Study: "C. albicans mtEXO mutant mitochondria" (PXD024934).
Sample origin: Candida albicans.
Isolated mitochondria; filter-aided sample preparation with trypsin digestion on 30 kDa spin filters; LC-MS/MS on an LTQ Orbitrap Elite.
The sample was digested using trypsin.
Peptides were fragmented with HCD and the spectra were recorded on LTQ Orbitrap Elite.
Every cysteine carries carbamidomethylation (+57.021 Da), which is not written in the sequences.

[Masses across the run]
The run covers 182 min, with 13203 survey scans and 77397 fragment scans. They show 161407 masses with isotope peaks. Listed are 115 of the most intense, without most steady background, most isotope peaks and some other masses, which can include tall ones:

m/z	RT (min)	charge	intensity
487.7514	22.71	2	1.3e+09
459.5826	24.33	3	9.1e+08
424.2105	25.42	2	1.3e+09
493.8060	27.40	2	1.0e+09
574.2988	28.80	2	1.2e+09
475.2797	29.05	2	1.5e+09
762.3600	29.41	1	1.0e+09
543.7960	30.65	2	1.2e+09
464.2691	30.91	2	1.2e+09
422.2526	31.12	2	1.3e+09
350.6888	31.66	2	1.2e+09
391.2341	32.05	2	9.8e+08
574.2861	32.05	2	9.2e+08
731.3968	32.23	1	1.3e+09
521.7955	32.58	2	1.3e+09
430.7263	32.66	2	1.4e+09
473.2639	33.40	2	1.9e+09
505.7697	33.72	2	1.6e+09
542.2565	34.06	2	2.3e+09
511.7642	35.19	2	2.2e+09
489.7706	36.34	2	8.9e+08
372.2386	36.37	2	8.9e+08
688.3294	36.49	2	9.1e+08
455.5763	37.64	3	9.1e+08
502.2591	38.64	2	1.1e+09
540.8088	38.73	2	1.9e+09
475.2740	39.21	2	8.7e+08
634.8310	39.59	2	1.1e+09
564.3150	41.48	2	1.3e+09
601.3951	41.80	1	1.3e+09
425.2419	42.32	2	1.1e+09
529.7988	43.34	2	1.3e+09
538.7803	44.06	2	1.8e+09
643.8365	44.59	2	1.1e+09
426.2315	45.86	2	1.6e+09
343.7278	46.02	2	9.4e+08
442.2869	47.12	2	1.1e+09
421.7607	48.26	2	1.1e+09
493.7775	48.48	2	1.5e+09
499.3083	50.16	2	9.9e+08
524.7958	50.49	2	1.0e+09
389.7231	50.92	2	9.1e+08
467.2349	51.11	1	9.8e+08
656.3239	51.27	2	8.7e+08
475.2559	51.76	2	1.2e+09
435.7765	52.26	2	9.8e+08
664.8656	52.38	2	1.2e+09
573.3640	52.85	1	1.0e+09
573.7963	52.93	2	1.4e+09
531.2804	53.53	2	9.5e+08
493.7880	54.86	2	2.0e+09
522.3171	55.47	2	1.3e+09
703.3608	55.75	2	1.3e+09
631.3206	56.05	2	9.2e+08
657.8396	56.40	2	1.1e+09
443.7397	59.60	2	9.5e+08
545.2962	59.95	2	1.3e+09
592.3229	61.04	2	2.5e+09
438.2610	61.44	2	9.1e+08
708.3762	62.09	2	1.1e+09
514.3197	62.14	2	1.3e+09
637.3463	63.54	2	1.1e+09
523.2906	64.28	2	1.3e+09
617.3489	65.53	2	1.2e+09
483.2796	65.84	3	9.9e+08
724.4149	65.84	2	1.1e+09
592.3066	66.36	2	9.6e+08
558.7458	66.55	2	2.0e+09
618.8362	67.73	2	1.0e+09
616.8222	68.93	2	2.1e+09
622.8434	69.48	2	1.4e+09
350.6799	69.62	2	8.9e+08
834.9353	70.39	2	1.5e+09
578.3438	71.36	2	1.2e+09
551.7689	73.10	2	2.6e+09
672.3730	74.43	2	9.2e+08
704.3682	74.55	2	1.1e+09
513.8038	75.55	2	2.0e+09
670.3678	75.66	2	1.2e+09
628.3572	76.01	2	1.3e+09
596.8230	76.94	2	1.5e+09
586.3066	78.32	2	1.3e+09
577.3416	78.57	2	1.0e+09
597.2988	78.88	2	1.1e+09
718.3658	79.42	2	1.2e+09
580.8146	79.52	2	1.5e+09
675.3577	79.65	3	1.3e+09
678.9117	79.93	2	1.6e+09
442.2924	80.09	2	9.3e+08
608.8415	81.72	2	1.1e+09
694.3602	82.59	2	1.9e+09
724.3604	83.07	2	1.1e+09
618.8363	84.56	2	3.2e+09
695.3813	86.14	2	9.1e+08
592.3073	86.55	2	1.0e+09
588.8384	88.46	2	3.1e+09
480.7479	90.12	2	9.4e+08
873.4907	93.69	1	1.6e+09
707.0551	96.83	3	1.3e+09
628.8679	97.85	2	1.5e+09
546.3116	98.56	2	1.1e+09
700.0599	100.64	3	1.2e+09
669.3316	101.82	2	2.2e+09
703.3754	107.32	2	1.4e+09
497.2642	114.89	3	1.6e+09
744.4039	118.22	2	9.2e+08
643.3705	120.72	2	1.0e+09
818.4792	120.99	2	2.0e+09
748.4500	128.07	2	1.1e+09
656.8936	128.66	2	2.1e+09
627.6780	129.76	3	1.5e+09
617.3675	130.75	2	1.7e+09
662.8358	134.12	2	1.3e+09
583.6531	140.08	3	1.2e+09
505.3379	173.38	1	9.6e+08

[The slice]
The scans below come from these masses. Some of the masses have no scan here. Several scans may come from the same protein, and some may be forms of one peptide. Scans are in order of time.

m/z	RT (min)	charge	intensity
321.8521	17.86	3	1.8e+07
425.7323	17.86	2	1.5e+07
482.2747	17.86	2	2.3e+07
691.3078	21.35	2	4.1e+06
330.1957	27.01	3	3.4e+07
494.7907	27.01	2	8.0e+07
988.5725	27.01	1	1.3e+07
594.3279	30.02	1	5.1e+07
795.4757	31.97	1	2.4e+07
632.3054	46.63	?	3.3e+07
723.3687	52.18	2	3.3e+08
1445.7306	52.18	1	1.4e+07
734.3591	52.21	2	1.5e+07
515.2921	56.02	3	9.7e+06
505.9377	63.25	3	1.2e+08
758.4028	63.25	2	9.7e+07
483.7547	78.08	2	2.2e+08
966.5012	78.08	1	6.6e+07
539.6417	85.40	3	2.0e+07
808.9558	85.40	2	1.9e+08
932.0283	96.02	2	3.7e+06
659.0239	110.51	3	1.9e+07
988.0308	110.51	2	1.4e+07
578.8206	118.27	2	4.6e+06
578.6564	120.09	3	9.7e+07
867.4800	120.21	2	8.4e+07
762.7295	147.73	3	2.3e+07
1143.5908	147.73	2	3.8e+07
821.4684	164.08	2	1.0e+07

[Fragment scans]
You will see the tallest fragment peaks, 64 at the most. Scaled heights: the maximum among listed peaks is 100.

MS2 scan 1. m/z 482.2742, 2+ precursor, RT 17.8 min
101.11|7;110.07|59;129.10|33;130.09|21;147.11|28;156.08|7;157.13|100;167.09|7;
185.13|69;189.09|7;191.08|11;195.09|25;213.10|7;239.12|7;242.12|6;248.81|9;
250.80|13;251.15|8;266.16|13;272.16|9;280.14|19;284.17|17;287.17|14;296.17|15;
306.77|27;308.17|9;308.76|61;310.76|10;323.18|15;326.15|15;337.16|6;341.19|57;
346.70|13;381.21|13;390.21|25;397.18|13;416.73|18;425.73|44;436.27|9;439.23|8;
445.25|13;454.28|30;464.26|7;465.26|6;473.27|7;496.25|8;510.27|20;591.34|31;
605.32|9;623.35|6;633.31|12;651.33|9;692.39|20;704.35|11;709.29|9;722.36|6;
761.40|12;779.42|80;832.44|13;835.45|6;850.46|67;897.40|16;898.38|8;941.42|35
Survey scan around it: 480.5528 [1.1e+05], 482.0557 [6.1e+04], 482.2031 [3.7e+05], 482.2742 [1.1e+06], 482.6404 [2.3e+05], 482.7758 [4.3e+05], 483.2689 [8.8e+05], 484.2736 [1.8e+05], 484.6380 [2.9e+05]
Leading candidate: IASTHIGHK (99%)
Fragment annotation:
ion	m/z
a2	157.13
y7	779.42
b2	185.13
y8	850.46
imm(H)	110.07
y3	341.19
y8++	425.73
y1-H2O	129.10
y5	591.34
y4	454.28
y1	147.11
y7++	390.21
int. GH	195.09
y1-NH3	130.09
y6	692.39
b5	510.27
y8-H2O++	416.73
y2	284.17
int. STH	326.15
y5++	296.17
y3-H2O	323.18
int. ASTH	397.18
y7-H2O++	381.21
y6++	346.70
y2-H2O	266.16
y8-H2O	832.44
y7-H2O	761.40
y4-H2O	436.27
int. HIG	308.17
b3	272.16
int. STHI	439.23
int. HI	251.15
precursor-H2O++	473.27
int. TH	239.12
imm(K)	101.11
int. GH-CO	167.09
int. ST	189.09
b6	623.35

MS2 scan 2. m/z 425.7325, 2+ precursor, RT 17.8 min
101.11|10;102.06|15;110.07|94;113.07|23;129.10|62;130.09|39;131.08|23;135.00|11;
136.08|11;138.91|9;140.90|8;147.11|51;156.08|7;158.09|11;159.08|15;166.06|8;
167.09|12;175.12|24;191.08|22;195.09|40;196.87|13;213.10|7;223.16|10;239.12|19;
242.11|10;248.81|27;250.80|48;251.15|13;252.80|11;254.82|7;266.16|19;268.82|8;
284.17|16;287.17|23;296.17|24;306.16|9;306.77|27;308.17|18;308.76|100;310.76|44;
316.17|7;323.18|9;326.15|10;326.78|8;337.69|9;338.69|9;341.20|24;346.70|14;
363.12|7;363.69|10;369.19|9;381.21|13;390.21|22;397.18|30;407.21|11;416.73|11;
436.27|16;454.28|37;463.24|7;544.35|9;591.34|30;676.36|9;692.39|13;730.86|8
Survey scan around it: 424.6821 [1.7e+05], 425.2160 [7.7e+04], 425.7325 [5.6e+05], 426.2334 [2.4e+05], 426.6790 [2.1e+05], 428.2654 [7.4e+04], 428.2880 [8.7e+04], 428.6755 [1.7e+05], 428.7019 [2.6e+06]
Against scan 1, this peptide measures about 113.08 Da lighter. The two peak together, so the shorter may have broken off the longer in the ion source. The peaks in common include that scan's y2, y3, y4, y5, y5++, y6, y6++ and y7++. Shifted by that mass: scan 1's b3 to 159.08 (b2 here), b5 to 397.18 (b4 here).
Leading candidate: ASTHIGHK (99%)
Fragment annotation:
ion	m/z
imm(H)	110.07
y1-H2O	129.10
y1	147.11
y1-NH3	130.09
y4	454.28
b4	397.18
y5	591.34
y5++	296.17
y3	341.20
a2	131.08
y7++	390.21
y2-H2O	266.16
int. HIG	308.17
y4-H2O	436.27
y2	284.17
b2	159.08
y6++	346.70
y6	692.39
y7-H2O++	381.21
precursor-H2O++	416.73
b3-H2O	242.11
imm(K)	101.11
int. STH	326.15
a4	369.19
y6-H2O++	337.69
y3-H2O	323.18

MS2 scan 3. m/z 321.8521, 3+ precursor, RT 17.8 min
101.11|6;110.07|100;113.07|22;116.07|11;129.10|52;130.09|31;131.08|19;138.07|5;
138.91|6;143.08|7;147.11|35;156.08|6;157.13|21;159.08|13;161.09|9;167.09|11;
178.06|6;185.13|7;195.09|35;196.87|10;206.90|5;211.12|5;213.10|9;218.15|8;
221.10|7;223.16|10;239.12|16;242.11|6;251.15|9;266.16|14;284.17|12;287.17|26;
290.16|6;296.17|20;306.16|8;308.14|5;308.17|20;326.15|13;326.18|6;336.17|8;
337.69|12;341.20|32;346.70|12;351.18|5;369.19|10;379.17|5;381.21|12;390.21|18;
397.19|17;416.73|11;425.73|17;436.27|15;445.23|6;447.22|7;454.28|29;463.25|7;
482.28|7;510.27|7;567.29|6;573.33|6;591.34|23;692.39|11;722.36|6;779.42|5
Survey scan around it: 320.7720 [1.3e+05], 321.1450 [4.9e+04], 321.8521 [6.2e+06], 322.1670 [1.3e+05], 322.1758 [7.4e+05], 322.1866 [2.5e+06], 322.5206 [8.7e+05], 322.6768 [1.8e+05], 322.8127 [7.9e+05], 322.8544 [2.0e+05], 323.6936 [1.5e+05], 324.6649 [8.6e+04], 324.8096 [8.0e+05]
The same neutral mass as scan 1, in a different charge state and at about the same time. Shared peaks include that scan's y4, y5, y5++, y6, y6++, y7, y7++ and y8++.
Leading candidate: IASTHIGHK (99%)
Fragment annotation:
ion	m/z
imm(H)	110.07
y1-H2O	129.10
int. GH	195.09
y1	147.11
y3	341.20
y1-NH3	130.09
y4	454.28
y5	591.34
a2	157.13
int. HIG	308.17
y5++	296.17
int. AS-CO	131.08
y7++	390.21
y8++	425.73
int. ASTH	397.19
int. TH	239.12
y4-H2O	436.27
y2-H2O	266.16
int. AS	159.08
int. STH	326.15
y6++	346.70
y6-H2O++	337.69
y7-H2O++	381.21
y2	284.17
y6	692.39
int. GH-CO	167.09
y8-H2O++	416.73
int. HI-CO	223.16
int. HI	251.15
b5	510.27
precursor++	482.28
b2	185.13
int. TH-H2O	221.10
int. HIGH	445.23
imm(K)	101.11
int. STH-H2O	308.14
int. TH-CO	211.12
y7	779.42

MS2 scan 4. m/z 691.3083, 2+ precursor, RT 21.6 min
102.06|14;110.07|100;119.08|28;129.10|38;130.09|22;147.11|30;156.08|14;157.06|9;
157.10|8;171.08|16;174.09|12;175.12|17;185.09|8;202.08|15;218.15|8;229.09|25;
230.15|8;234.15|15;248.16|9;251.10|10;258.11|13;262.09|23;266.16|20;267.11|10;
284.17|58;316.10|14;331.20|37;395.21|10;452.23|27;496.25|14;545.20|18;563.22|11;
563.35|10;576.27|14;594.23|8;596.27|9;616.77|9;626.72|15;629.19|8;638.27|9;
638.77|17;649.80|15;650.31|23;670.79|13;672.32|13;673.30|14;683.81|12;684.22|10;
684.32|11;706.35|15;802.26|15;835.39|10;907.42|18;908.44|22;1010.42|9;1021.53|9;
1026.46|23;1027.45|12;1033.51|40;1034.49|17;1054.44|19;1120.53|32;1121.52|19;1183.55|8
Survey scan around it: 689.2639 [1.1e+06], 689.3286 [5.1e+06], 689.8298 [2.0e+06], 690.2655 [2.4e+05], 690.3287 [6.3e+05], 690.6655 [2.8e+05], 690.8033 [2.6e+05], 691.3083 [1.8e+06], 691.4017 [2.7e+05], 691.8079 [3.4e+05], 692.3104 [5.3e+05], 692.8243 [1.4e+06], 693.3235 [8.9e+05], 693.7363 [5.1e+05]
Leading candidate: TCSPTEANATSSR (90%)
Fragment annotation:
ion	m/z
y10	1033.51
y11	1120.53
b2	262.09
y1	175.12
y7	706.35
imm(E)	102.06
y8	835.39

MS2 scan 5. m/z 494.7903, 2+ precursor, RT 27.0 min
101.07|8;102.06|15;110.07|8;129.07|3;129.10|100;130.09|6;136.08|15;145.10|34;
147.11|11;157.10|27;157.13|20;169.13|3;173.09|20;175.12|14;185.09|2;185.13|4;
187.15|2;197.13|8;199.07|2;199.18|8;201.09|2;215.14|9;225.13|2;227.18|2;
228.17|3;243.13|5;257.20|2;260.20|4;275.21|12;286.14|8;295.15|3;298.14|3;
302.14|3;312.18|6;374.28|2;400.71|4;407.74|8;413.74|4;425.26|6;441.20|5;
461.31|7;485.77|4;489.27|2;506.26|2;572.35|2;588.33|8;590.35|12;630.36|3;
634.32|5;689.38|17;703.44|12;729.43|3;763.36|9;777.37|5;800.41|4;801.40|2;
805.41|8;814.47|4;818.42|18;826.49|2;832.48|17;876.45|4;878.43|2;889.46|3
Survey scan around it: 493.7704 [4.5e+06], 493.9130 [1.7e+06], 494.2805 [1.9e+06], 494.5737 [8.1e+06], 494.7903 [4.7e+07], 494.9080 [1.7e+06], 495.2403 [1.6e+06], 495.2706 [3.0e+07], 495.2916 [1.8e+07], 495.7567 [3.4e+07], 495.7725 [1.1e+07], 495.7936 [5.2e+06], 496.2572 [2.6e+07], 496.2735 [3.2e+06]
Leading candidate: GVEIESVKK (99%)
Fragment annotation:
ion	m/z
a2	129.10
b2	157.10
y7	832.48
imm(E)	102.06
y5	590.35
y2	275.21
y6	703.44
y1	147.11
int. EI-CO	215.14
b3	286.14
y7-H2O++	407.74
y4	461.31
y1-NH3	130.09
int. EI	243.13
y7-H2O	814.47
int. VK	228.17
int. EI-H2O	225.13
y5-H2O	572.35
y2-H2O	257.20
y3	374.28

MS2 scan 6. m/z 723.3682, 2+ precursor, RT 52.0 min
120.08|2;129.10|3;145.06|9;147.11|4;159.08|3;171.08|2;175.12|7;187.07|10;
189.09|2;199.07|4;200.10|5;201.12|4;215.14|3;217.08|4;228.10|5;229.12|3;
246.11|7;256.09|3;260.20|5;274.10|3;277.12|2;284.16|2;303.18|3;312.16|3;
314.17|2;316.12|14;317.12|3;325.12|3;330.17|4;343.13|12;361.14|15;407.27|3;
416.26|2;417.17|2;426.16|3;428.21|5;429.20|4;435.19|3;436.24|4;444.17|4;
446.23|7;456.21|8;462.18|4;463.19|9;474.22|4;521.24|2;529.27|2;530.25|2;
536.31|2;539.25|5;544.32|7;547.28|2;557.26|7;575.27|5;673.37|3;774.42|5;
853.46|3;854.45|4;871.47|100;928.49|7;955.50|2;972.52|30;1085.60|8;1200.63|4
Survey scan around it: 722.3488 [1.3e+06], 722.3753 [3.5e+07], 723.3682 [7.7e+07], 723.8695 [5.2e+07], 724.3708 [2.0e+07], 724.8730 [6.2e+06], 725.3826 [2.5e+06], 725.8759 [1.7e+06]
Leading candidate: SGTDLTPTEQLQR (99%)
Fragment annotation:
ion	m/z
y7	871.47
y8	972.52
b4	361.14
b4-H2O	343.13
b2	145.06
b5-H2O	456.21
y9	1085.60
b6-H2O	557.26
y1	175.12
y4	544.32
a5	446.23
b3	246.11
b3-H2O	228.10
y6	774.42
b6	575.27
y7++	436.24
int. TPTE	429.20
int. TD-H2O	199.07
int. TD	217.08
y7-NH3	854.45
int. DL-CO	201.12
y10	1200.63
int. TDL	330.17
b5	474.22
int. GTD-H2O	256.09
int. GT	159.08
y2	303.18
int. GTD	274.10
y5	673.37
int. LT	215.14
int. TDL-H2O	312.16
int. DL	229.12
y7-H2O	853.46
y3	416.26
int. TD-CO	189.09
a6	547.28
y8-NH3	955.50

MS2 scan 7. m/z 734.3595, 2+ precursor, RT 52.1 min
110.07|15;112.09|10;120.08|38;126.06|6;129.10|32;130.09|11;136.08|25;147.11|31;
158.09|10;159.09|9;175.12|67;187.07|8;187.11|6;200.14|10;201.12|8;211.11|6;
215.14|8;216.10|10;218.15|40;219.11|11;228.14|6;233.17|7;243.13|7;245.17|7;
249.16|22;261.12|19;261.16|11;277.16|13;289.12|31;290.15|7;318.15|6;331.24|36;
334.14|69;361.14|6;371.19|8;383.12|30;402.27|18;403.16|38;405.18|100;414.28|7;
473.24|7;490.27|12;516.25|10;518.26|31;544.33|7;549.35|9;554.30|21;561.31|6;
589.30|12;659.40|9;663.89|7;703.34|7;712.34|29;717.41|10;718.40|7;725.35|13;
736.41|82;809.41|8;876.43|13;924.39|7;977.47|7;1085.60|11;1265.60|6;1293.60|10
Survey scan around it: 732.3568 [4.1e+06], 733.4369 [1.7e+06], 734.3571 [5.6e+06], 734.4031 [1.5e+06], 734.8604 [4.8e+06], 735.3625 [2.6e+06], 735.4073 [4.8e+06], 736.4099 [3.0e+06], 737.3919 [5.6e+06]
Leading candidate: none found

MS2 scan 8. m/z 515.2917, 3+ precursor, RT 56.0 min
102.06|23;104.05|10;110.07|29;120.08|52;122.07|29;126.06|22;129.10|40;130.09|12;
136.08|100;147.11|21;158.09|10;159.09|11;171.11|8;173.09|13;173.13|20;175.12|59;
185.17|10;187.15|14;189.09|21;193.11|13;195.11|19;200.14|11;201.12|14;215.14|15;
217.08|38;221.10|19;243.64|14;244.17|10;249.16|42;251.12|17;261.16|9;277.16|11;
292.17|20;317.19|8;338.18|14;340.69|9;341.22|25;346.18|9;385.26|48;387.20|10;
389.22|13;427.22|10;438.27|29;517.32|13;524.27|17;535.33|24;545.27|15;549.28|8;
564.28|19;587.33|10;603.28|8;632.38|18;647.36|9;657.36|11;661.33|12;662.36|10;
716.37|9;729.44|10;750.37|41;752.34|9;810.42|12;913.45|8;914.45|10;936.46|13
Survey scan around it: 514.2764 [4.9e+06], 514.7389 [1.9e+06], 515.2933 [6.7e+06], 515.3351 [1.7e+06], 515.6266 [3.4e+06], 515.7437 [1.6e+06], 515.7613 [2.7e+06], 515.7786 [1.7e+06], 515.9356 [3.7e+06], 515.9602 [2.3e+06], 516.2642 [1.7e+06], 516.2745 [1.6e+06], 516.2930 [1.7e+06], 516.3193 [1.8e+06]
Leading candidate: SEIPPPPPPPPPPPK (99%)
Fragment annotation:
ion	m/z
y1-H2O	129.10
b2	217.08
y4	438.27
y3	341.22
y5	535.33
imm(E)	102.06
y1	147.11
a2	189.09
y6	632.38
b5	524.27
y1-NH3	130.09
y7	729.44
b4	427.22
y2	244.17
y3++	171.11

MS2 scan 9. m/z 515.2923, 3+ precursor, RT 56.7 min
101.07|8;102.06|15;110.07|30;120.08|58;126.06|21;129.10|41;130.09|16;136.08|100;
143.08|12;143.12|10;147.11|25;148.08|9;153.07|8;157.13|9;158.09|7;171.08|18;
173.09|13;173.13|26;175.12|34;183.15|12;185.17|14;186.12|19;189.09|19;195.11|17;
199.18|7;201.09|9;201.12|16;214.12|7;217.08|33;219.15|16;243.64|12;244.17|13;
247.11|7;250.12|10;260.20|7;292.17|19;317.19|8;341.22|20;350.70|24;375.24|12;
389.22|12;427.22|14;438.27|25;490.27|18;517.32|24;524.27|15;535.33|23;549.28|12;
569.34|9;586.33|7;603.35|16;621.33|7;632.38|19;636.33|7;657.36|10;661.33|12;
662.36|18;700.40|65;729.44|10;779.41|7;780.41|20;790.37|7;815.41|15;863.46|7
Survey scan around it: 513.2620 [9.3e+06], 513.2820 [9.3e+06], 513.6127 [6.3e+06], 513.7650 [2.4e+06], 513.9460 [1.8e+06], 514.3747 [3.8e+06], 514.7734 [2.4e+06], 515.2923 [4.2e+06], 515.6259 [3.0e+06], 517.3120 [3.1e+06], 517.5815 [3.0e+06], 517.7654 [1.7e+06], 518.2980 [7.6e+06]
Same precursor as scan 8. The peaks in common include that scan's b5, y1, y2, y3, y4, y5, y6 and y7.
Leading candidate: SEIPPPPPPPPPPPK (99%)
Fragment annotation:
ion	m/z
y1-H2O	129.10
b2	217.08
y4	438.27
y1	147.11
y5	535.33
y3	341.22
a2	189.09
int. PPP	292.17
y6	632.38
y1-NH3	130.09
imm(E)	102.06
b5	524.27
b4	427.22
y2	244.17
int. PPPP	389.22
y7	729.44
b6	621.33

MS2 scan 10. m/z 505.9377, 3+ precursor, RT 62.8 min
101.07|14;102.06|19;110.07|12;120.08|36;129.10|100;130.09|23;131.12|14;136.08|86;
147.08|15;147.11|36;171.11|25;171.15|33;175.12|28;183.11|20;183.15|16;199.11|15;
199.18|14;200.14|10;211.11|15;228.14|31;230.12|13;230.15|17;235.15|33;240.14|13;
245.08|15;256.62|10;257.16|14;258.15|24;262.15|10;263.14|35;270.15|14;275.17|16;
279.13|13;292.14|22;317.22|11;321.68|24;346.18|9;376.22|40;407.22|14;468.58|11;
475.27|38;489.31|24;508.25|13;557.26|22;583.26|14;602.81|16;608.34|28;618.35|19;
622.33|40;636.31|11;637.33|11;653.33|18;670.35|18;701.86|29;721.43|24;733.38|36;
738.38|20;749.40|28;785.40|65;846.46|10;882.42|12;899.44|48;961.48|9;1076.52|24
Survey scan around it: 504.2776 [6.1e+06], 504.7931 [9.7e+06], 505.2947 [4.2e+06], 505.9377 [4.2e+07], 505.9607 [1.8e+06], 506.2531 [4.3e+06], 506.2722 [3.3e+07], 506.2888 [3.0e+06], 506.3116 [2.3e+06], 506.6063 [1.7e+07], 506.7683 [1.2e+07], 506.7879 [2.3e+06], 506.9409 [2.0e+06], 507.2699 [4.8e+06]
Leading candidate: LPTKDDIDELTQK (99%)
Fragment annotation:
ion	m/z
y1-H2O	129.10
y3	376.22
y6	733.38
y1	147.11
y12++	701.86
y2-NH3	258.15
y4	489.31
y9	1076.52
y1-NH3	130.09
int. PTKDD	557.26
imm(E)	102.06
y5	618.35
y11++	653.33
b6	670.35
y2	275.17
y10++	602.81
a2	183.15
y2-H2O	257.16
imm(Q)	101.07
y7	846.46
y8	961.48
Probable co-eluting peptide: INYFNVSR/2 at m/z 506.77, with y1 175.12, b2 228.14, y2 262.15, y4 475.27, y5 622.33, y6 785.40, y7 899.44

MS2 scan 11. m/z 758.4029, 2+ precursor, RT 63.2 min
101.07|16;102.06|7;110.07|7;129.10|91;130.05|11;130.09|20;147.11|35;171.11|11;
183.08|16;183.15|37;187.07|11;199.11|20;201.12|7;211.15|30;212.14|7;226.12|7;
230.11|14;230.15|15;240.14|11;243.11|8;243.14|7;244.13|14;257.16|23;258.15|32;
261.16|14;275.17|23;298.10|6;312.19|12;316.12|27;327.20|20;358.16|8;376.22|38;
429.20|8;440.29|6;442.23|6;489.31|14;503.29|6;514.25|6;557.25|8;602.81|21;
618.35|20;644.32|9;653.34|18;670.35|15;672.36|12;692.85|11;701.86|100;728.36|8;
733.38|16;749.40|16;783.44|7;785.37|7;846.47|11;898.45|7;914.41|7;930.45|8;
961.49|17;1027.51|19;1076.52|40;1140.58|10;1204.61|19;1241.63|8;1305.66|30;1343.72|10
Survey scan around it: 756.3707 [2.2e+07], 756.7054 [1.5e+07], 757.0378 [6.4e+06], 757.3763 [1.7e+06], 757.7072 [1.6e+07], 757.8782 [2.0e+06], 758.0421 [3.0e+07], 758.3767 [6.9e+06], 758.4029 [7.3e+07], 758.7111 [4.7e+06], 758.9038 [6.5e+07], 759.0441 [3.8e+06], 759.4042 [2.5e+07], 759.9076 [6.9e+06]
Same neutral mass as scan 10, at another charge and at about the same time. Shared peaks include that scan's y5, y6, y7, y8, y9, y10++, y11++ and y12++.
Leading candidate: LPTKDDIDELTQK (99%)
Fragment annotation:
ion	m/z
y12++	701.86
y1-H2O	129.10
y9	1076.52
y3	376.22
a2	183.15
y1	147.11
y2-NH3	258.15
y11	1305.66
b2	211.15
y2-H2O	257.16
y2	275.17
y10++	602.81
int. PT	199.11
y1-NH3	130.09
int. PTK	327.20
y5	618.35
y10	1204.61
b9	1027.51
y11++	653.34
y8	961.49
y6	733.38
precursor-H2O++	749.40
imm(Q)	101.07
int. TK	230.15
b6	670.35
int. KD	244.13
int. TQ	230.11
y4	489.31
b3	312.19
y7	846.47
int. PT-CO	171.11
y12-H2O++	692.85
b10	1140.58
b11	1241.63
int. IDE	358.16
int. TK-H2O	212.14
int. EL	243.14
imm(E)	102.06
int. PTKD	442.23
b9++	514.25
b4	440.29

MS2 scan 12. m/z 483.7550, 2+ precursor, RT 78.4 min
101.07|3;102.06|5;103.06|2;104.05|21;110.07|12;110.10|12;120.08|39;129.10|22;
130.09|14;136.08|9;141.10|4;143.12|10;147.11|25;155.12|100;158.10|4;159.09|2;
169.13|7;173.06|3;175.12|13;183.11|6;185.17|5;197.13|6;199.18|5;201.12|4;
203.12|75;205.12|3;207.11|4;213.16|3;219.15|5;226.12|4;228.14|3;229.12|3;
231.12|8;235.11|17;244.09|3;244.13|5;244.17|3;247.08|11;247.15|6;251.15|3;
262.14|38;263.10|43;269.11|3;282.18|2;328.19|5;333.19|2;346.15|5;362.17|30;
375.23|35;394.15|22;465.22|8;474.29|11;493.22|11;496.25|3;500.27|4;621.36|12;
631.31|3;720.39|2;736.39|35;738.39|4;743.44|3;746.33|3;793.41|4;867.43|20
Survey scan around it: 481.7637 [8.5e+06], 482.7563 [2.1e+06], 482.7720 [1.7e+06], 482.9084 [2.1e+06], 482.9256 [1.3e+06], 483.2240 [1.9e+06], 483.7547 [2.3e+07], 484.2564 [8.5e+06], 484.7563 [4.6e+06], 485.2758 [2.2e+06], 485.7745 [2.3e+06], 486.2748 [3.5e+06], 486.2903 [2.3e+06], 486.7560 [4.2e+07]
Leading candidate: VMDFVIDK (99%)
Fragment annotation:
ion	m/z
a2	203.12
int. DF	263.10
imm(F)	120.08
y2	262.14
y6	736.39
y3	375.23
int. DFV	362.17
y1	147.11
y1-H2O	129.10
int. MDF	394.15
imm(M)	104.05
y7	867.43
int. DF-CO	235.11
y1-NH3	130.09
y5	621.36
y4	474.29
int. MD	247.08
b4	493.22
b2	231.12
a4	465.22
int. FV	247.15
b3	346.15
int. VID	328.19
int. FV-CO	219.15
y2-H2O	244.13
int. VI-CO	185.17
int. ID-CO	201.12
int. VI	213.16
int. ID	229.12

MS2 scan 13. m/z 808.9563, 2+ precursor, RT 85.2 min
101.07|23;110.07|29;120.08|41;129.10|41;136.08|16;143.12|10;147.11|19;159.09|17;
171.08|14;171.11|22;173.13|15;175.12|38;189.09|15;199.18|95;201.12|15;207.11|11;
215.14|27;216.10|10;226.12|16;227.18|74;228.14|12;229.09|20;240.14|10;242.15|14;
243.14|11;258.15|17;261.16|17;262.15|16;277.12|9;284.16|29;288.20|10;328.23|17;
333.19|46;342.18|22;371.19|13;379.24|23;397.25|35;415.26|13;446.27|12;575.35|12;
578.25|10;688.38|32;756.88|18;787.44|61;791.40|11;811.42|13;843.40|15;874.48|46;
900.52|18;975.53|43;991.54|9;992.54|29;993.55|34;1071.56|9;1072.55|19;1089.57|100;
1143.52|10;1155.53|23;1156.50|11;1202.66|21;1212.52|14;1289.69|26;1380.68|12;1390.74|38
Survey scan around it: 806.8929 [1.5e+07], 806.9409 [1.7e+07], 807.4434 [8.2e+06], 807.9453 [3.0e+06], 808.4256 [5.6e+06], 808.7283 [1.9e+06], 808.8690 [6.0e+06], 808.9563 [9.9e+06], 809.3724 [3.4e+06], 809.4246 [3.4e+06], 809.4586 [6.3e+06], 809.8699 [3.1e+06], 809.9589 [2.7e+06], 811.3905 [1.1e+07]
Leading candidate: LITSINTSVNQLASR (99%)
Fragment annotation:
ion	m/z
y10	1089.57
a2	199.18
b2	227.18
y7	787.44
y3	333.19
y8	874.48
y9	975.53
y1	175.12
y13	1390.74
b4-H2O	397.25
y6	688.38
int. IT	215.14
y12	1289.69
imm(Q)	101.07
int. VNQ	342.18
y11	1202.66
y10-NH3	1072.55
b3	328.23
y2	262.15
int. SI-CO	173.13
int. SI	201.12
int. TS	189.09
int. QL	242.15
int. TS-H2O	171.08
b4	415.26
y4	446.27
int. IN	228.14
int. NT	216.10
y10-H2O	1071.56

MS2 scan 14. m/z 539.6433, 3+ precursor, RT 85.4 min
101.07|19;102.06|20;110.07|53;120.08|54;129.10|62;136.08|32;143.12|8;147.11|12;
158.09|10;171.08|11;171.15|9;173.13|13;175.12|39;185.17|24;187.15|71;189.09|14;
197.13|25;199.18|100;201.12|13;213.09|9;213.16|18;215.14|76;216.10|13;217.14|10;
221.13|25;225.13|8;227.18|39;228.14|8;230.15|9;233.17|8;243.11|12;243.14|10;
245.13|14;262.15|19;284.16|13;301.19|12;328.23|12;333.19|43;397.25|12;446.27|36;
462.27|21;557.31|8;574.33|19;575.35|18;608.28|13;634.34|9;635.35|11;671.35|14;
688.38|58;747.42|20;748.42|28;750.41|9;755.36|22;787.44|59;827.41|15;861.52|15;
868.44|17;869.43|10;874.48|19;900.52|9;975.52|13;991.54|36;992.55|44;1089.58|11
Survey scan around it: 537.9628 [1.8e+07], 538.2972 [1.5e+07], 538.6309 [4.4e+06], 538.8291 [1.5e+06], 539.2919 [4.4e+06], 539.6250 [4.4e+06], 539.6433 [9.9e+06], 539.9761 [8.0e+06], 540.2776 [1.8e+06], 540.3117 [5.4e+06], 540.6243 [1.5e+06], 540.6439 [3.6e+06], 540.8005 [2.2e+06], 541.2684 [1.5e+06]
The same neutral mass as scan 13, in a different charge state and at about the same time. The peaks in common include scan 13's y2, y3, y4, y6, y7, y8, y9 and y10.
Leading candidate: LITSINTSVNQLASR (90%)
Fragment annotation:
ion	m/z
a2	199.18
y7	787.44
y6	688.38
y3	333.19
b2	227.18
y1	175.12
y4	446.27
imm(Q)	101.07
y5	574.33
y2	262.15
y8	874.48
y2-NH3	245.13
y6-NH3	671.35
y9	975.52
b4-H2O	397.25
b3	328.23
y10	1089.58
y1-NH3	158.09
y5-NH3	557.31

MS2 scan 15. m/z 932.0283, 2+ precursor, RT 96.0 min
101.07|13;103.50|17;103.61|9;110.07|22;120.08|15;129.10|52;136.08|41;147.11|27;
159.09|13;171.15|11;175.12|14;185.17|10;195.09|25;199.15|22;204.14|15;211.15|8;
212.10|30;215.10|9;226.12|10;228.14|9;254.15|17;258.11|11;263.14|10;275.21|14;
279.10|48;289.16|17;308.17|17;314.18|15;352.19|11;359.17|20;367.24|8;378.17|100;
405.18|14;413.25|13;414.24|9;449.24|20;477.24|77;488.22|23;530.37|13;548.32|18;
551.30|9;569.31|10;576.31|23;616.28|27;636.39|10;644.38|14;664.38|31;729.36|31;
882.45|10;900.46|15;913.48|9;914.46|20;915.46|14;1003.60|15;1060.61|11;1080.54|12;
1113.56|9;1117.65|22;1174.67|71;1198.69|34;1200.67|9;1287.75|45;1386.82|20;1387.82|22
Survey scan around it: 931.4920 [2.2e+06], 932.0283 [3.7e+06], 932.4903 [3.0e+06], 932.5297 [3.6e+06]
Leading candidate: KDVAHLPLIELNSDLGK picked at isotope +1 (55%)
Fragment annotation:
ion	m/z
y1-H2O	129.10
y11	1198.69
b6	664.38
y1	147.11
imm(H)	110.07
y2	204.14
a6	636.39
b2-H2O	226.12
b5	551.30
b4	414.24

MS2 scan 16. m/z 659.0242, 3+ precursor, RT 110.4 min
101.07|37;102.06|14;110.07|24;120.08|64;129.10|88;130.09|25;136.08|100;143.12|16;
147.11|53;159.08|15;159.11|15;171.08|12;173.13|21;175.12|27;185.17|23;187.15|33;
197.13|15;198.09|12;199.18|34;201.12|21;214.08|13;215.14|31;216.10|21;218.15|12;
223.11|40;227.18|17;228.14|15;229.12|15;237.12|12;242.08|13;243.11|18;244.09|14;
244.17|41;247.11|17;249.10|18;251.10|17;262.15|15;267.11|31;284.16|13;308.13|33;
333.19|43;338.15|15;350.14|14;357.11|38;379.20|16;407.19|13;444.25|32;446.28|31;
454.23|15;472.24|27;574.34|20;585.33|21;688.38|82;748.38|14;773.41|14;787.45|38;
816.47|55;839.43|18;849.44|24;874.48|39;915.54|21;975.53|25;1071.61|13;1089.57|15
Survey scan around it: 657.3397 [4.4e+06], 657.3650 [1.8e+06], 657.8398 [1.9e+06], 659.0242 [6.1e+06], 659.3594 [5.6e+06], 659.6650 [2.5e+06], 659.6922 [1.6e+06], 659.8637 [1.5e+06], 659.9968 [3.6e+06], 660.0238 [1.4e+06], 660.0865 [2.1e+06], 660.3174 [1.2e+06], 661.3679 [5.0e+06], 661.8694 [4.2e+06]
Relative to scan 14, this peptide measures about 358.14 Da heavier. Recurring here: scan 14's y3, y4, y5, y6, y7, y8, y9 and y10. Moved by the same mass: that scan's b2 to 585.33 (b5 here).
Leading candidate: DDKLITSINTSVNQLASR (99%)
Fragment annotation:
ion	m/z
y6	688.38
y3	333.19
y8	874.48
y7	787.45
imm(Q)	101.07
a4	444.25
y4	446.28
b4	472.24
y1	175.12
y9	975.53
b5	585.33
y5	574.34
y2	262.15
b4-H2O	454.23
y10	1089.57
b7	773.41
b5-H2O++	284.16
b3-H2O++	171.08

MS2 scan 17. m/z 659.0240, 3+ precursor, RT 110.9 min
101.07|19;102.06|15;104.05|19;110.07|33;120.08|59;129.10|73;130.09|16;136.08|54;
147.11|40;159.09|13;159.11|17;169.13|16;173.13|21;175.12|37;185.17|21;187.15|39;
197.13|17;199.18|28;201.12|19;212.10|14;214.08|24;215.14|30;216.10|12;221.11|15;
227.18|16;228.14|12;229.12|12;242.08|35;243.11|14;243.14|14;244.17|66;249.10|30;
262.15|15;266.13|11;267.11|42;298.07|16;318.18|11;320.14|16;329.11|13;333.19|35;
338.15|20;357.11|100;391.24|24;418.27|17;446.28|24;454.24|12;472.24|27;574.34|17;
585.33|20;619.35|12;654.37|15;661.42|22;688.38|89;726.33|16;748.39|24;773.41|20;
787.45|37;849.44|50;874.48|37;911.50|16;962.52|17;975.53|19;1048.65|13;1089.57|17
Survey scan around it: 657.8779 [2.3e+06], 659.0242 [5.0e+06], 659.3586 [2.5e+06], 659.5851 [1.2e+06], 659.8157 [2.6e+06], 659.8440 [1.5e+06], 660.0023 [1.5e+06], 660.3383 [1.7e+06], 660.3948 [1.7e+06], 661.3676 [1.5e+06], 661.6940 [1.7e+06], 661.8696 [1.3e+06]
Same precursor as scan 16. Shared peaks include scan 16's y3, y4, y5, y6, y7, y8, y9 and y10.
Leading candidate: DDKLITSINTSVNQLASR (99%)
Fragment annotation:
ion	m/z
y6	688.38
y7	787.45
y8	874.48
y1	175.12
y3	333.19
b4	472.24
y4	446.28
b5	585.33
b7	773.41
y9	975.53
imm(Q)	101.07
y10	1089.57
y5	574.34
y2	262.15
b4-H2O	454.24

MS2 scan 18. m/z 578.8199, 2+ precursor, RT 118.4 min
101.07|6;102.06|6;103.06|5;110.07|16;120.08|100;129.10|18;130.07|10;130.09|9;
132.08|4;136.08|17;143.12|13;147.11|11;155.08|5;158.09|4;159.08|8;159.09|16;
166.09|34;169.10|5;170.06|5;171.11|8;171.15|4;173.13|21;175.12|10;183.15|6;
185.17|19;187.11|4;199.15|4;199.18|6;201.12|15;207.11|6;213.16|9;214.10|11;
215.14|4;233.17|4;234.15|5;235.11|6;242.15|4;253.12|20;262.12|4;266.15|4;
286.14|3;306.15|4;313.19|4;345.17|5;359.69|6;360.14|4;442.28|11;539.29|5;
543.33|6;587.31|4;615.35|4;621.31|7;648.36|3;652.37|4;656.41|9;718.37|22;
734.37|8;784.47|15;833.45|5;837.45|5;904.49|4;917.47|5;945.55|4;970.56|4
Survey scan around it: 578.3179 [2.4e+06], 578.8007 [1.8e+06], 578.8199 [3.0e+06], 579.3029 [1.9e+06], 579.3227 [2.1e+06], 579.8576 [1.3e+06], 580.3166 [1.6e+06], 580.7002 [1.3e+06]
Leading candidate: WWQLTPLGR (90%)
Fragment annotation:
ion	m/z
imm(W)	159.09
y7	784.47
y4	442.28
y1	175.12
y6	656.41
y5	543.33
imm(Q)	101.07
a2	345.17
y8	970.56
y1-NH3	158.09
Probable co-eluting peptide: KVTEEFVASF/2 at m/z 578.80, with y1 166.09, y2 253.12, b5 587.31, b6 734.37, b7 833.45, b8 904.49

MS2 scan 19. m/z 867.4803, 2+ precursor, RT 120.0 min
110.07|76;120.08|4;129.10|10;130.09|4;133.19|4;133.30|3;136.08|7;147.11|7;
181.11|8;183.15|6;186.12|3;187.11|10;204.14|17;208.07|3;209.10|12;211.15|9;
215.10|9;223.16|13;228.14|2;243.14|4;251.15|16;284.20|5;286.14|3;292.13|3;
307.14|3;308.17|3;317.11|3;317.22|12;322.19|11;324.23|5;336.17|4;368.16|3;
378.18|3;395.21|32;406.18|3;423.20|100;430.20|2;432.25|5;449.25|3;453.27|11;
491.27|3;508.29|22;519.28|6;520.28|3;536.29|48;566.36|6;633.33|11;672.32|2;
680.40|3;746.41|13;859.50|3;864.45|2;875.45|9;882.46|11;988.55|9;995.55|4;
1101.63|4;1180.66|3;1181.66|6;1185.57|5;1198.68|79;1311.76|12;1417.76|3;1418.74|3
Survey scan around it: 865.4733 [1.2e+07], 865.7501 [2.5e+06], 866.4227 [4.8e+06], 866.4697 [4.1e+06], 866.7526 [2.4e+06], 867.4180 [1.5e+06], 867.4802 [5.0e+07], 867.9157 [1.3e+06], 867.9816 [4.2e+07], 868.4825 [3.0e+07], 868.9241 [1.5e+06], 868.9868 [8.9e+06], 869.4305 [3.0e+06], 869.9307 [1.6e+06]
Leading candidate: DVAHLPLIELNSDLGK (99%)
Fragment annotation:
ion	m/z
b4	423.20
y11	1198.68
imm(H)	110.07
b5	536.29
a4	395.21
a5	508.29
y2	204.14
int. HL	251.15
int. HL-CO	223.16
int. AH	209.10
y12	1311.76
y3	317.22
y6	633.33
int. PLIE	453.27
int. AHL	322.19
y1-H2O	129.10
a2	187.11
int. LP	211.15
b2	215.10
y8	875.45
b9	988.55
int. AH-CO	181.11
y1	147.11
y11-NH3	1181.66
y5	519.28
int. LP-CO	183.15
int. PLIEL	566.36
int. LPL	324.23
y4	432.25
y1-NH3	130.09
b10	1101.63
int. IE	243.14
y11-H2O	1180.66
b13	1417.76
b8	859.50
y2-H2O	186.12
int. PLIELN	680.40
int. VAH	308.17
b3	286.14
int. NSD	317.11
int. LN	228.14
int. LNSD	430.20

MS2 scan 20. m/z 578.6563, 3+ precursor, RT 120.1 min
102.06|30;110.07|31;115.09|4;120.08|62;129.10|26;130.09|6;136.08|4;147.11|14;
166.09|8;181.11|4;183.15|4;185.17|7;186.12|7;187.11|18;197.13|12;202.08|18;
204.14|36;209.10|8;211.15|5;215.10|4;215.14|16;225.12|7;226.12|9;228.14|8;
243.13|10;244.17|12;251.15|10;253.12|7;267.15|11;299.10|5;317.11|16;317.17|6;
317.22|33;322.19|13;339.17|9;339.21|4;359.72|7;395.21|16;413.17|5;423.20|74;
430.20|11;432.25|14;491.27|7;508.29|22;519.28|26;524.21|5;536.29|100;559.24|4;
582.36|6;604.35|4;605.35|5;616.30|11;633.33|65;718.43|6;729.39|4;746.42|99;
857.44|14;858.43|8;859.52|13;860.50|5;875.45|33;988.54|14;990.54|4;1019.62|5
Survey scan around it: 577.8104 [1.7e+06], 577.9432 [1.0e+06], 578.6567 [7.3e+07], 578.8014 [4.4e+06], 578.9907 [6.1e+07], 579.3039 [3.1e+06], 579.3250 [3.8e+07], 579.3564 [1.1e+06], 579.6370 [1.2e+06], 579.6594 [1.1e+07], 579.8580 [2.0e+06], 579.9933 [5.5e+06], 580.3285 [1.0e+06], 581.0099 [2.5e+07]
The same neutral mass as scan 19, at another charge and at about the same time. The peaks in common include scan 19's b5, b9, y1, y2, y3, y4, y5 and y8.
Leading candidate: DVAHLPLIELNSDLGK (99%)
Fragment annotation:
ion	m/z
b5	536.29
b7	746.42
b4	423.20
y2	204.14
y8	875.45
y3	317.22
imm(H)	110.07
imm(E)	102.06
y1-H2O	129.10
y5	519.28
a5	508.29
int. NS	202.08
a2	187.11
a4	395.21
int. NSD	317.11
int. IE-CO	215.14
b9	988.54
y1	147.11
y4	432.25
y8-H2O	857.44
int. AHL	322.19
y6-NH3	616.30
int. LNSD	430.20
int. IE	243.13
int. HL	251.15
int. LN	228.14
int. AH	209.10
y2-H2O	186.12
int. IE-H2O	225.12
a7	718.43
b6++	317.17
y1-NH3	130.09
int. LP	211.15
int. NSD-H2O	299.10
int. AH-CO	181.11
b2	215.10
int. LP-CO	183.15

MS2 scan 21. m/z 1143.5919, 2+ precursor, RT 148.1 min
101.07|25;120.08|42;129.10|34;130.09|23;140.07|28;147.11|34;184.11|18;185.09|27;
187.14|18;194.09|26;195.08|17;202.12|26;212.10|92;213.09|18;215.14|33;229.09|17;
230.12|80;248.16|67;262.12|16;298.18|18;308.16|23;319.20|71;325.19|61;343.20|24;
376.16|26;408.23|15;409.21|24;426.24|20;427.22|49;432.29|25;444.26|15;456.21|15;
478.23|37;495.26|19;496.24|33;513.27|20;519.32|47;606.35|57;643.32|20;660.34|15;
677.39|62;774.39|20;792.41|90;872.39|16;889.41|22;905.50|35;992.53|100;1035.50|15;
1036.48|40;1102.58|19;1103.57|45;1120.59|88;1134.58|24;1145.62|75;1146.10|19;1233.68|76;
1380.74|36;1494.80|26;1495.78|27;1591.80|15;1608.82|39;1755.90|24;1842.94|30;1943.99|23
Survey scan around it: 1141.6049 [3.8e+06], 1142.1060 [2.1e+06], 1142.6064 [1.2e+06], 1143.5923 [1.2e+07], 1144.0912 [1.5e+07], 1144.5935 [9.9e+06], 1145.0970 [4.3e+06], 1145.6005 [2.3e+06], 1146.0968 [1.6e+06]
Leading candidate: QTITSFNNFIQSIDASSLATK (99%)
Fragment annotation:
ion	m/z
y10	992.53
b2-H2O	212.10
y8	792.41
y11	1120.59
b2	230.12
y12	1233.68
y3	319.20
y2	248.16
y7	677.39
b3-H2O	325.19
y6	606.35
b4-NH3	427.22
y5	519.32
y11-NH3	1103.57
imm(F)	120.08
b9-NH3	1036.48
y15	1608.82
y13	1380.74
y9	905.50
y1	147.11
y1-H2O	129.10
int. TI	215.14
y17	1842.94
y14	1494.80
a2	202.12
int. FNN	376.16
y4	432.29
a1	101.07
b3	343.20
y16	1755.90
precursor-H2O++	1134.58
y18	1943.99
y1-NH3	130.09
b8-NH3	889.41
b7-H2O	774.39
b4-H2O	426.24
b5-H2O	513.27
y11-H2O	1102.58
int. TI-CO	187.14
b2-NH3	213.09
int. NN	229.09
int. FN	262.12
b6-H2O	660.34
b9-H2O	1035.50
b14-H2O	1591.80

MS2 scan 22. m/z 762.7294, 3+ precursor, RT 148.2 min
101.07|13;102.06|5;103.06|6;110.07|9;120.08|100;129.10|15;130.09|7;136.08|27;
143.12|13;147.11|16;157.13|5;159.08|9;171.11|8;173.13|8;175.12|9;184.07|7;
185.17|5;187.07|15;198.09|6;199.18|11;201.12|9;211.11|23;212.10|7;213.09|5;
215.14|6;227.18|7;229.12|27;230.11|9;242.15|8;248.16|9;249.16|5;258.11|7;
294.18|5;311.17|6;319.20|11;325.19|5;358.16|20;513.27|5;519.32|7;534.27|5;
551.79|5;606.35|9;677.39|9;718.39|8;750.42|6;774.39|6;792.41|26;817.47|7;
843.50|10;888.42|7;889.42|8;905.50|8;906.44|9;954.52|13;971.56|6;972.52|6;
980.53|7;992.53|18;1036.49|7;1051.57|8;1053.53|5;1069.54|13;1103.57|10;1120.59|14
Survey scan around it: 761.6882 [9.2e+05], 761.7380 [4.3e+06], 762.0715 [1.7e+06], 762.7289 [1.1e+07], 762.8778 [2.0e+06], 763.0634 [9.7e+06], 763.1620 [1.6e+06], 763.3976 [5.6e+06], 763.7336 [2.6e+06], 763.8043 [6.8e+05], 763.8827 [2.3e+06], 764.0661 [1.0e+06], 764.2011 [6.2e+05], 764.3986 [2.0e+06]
Same neutral mass as scan 21, in a different charge state and at about the same time. Shared peaks include scan 21's y3, y5, y6, y7, y8, y9, y10 and y11.
Leading candidate: QTITSFNNFIQSIDASSLATK (99%)
Fragment annotation:
ion	m/z
imm(F)	120.08
int. ID	229.12
y8	792.41
y10	992.53
y1	147.11
int. DA	187.07
y1-H2O	129.10
y11	1120.59
a1	101.07
y3	319.20
y11-NH3	1103.57
y7	677.39
b2	230.11
y6	606.35
b8	906.44
int. AS	159.08
y2	248.16
int. SI	201.12
y9	905.50
int. IQ	242.15
int. SI-CO	173.13
b8-NH3	889.42
b9-NH3	1036.49
y1-NH3	130.09
y5	519.32
b2-H2O	212.10
b8-H2O	888.42
int. TI	215.14
y8-H2O	774.39
b5-H2O	513.27
y11-H2O++	551.79
b3-H2O	325.19
b2-NH3	213.09

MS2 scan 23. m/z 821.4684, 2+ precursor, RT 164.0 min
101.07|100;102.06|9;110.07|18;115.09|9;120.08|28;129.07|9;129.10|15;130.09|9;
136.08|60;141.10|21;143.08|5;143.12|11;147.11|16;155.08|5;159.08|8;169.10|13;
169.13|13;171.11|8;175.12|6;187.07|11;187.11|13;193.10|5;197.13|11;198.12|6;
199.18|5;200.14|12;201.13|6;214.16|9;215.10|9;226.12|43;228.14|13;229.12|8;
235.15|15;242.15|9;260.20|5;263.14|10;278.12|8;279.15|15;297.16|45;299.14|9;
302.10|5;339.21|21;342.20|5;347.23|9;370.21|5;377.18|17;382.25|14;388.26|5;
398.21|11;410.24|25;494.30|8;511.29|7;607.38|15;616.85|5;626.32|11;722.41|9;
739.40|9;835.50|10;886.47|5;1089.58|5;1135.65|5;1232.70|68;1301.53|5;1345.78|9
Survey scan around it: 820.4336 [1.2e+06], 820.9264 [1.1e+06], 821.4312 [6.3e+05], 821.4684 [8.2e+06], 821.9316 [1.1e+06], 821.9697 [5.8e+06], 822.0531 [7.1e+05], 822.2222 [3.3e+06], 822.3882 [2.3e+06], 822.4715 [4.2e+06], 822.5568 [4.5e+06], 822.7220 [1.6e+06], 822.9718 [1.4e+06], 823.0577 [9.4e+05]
Leading candidate: APQLPSNVLDLFSLK (99%)
Fragment annotation:
ion	m/z
imm(Q)	101.07
y11	1232.70
b3	297.16
imm(F)	120.08
b4	410.24
a2	141.10
int. PQL	339.21
y1	147.11
y5	607.38
y1-H2O	129.10
b3-H2O	279.15
a4	382.25
b2	169.10
int. PSNVLD	626.32
int. PSNV	398.21
y7	835.50
y12	1345.78
y6	722.41
y1-NH3	130.09
y3	347.23
int. PSN	299.14
y4	494.30
int. PSNVL	511.29
y10	1135.65
y2	260.20
y11++	616.85
int. LDL	342.20

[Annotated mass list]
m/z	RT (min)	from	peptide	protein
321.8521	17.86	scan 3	IASTHIGHK	MIC60
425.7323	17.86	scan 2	ASTHIGHK	MIC60
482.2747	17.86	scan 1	IASTHIGHK	MIC60
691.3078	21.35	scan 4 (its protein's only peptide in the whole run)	TCSPTEANATSSR	KIP3 (rests on one peptide)
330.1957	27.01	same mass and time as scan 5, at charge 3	GVEIESVKK	MIC60
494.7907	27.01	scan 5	GVEIESVKK	MIC60
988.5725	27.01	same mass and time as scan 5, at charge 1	GVEIESVKK	MIC60
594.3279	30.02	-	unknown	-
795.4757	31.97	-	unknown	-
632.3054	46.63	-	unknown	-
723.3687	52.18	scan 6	SGTDLTPTEQLQR	MIC60
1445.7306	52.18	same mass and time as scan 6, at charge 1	SGTDLTPTEQLQR	MIC60
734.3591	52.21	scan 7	unknown	-
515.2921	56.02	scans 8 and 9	SEIPPPPPPPPPPPK	MIC60
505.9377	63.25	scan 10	LPTKDDIDELTQK	MIC60
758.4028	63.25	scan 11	LPTKDDIDELTQK	MIC60
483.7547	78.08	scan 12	VMDFVIDK	MIC60
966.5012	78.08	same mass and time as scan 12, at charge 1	VMDFVIDK	MIC60
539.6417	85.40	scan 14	LITSINTSVNQLASR	MIC60
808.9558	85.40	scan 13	LITSINTSVNQLASR	MIC60
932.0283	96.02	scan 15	KDVAHLPLIELNSDLGK picked at isotope +1 (uncertain)	MIC60, if the peptide is right
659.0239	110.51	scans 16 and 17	DDKLITSINTSVNQLASR	MIC60
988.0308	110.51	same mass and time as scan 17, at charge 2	DDKLITSINTSVNQLASR	MIC60
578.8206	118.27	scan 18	WWQLTPLGR	SOU1
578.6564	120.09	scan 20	DVAHLPLIELNSDLGK	MIC60
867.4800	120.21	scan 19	DVAHLPLIELNSDLGK	MIC60
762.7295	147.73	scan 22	QTITSFNNFIQSIDASSLATK	MIC60
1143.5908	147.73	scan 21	QTITSFNNFIQSIDASSLATK	MIC60
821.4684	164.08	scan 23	APQLPSNVLDLFSLK	SOU1

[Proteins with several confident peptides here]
- Scans 1, 2, 3, 5, 6, 8, 9, 10, 11, 12, 13, 14, 16, 17, 19, 20, 21 and 22: 11 peptides of MICOS complex subunit MIC60 (MIC60, Q5A044). These scans cover residues 45-59, 93-100, 136-148, 164-210 and 218-256 of its 567 residues. Scan 15 may belong here too.
- Scans 18 and 23: 2 peptides of Sorbose reductase SOU1 (SOU1, P87219). These scans cover residues 20-34 and 237-245 of its 281 residues.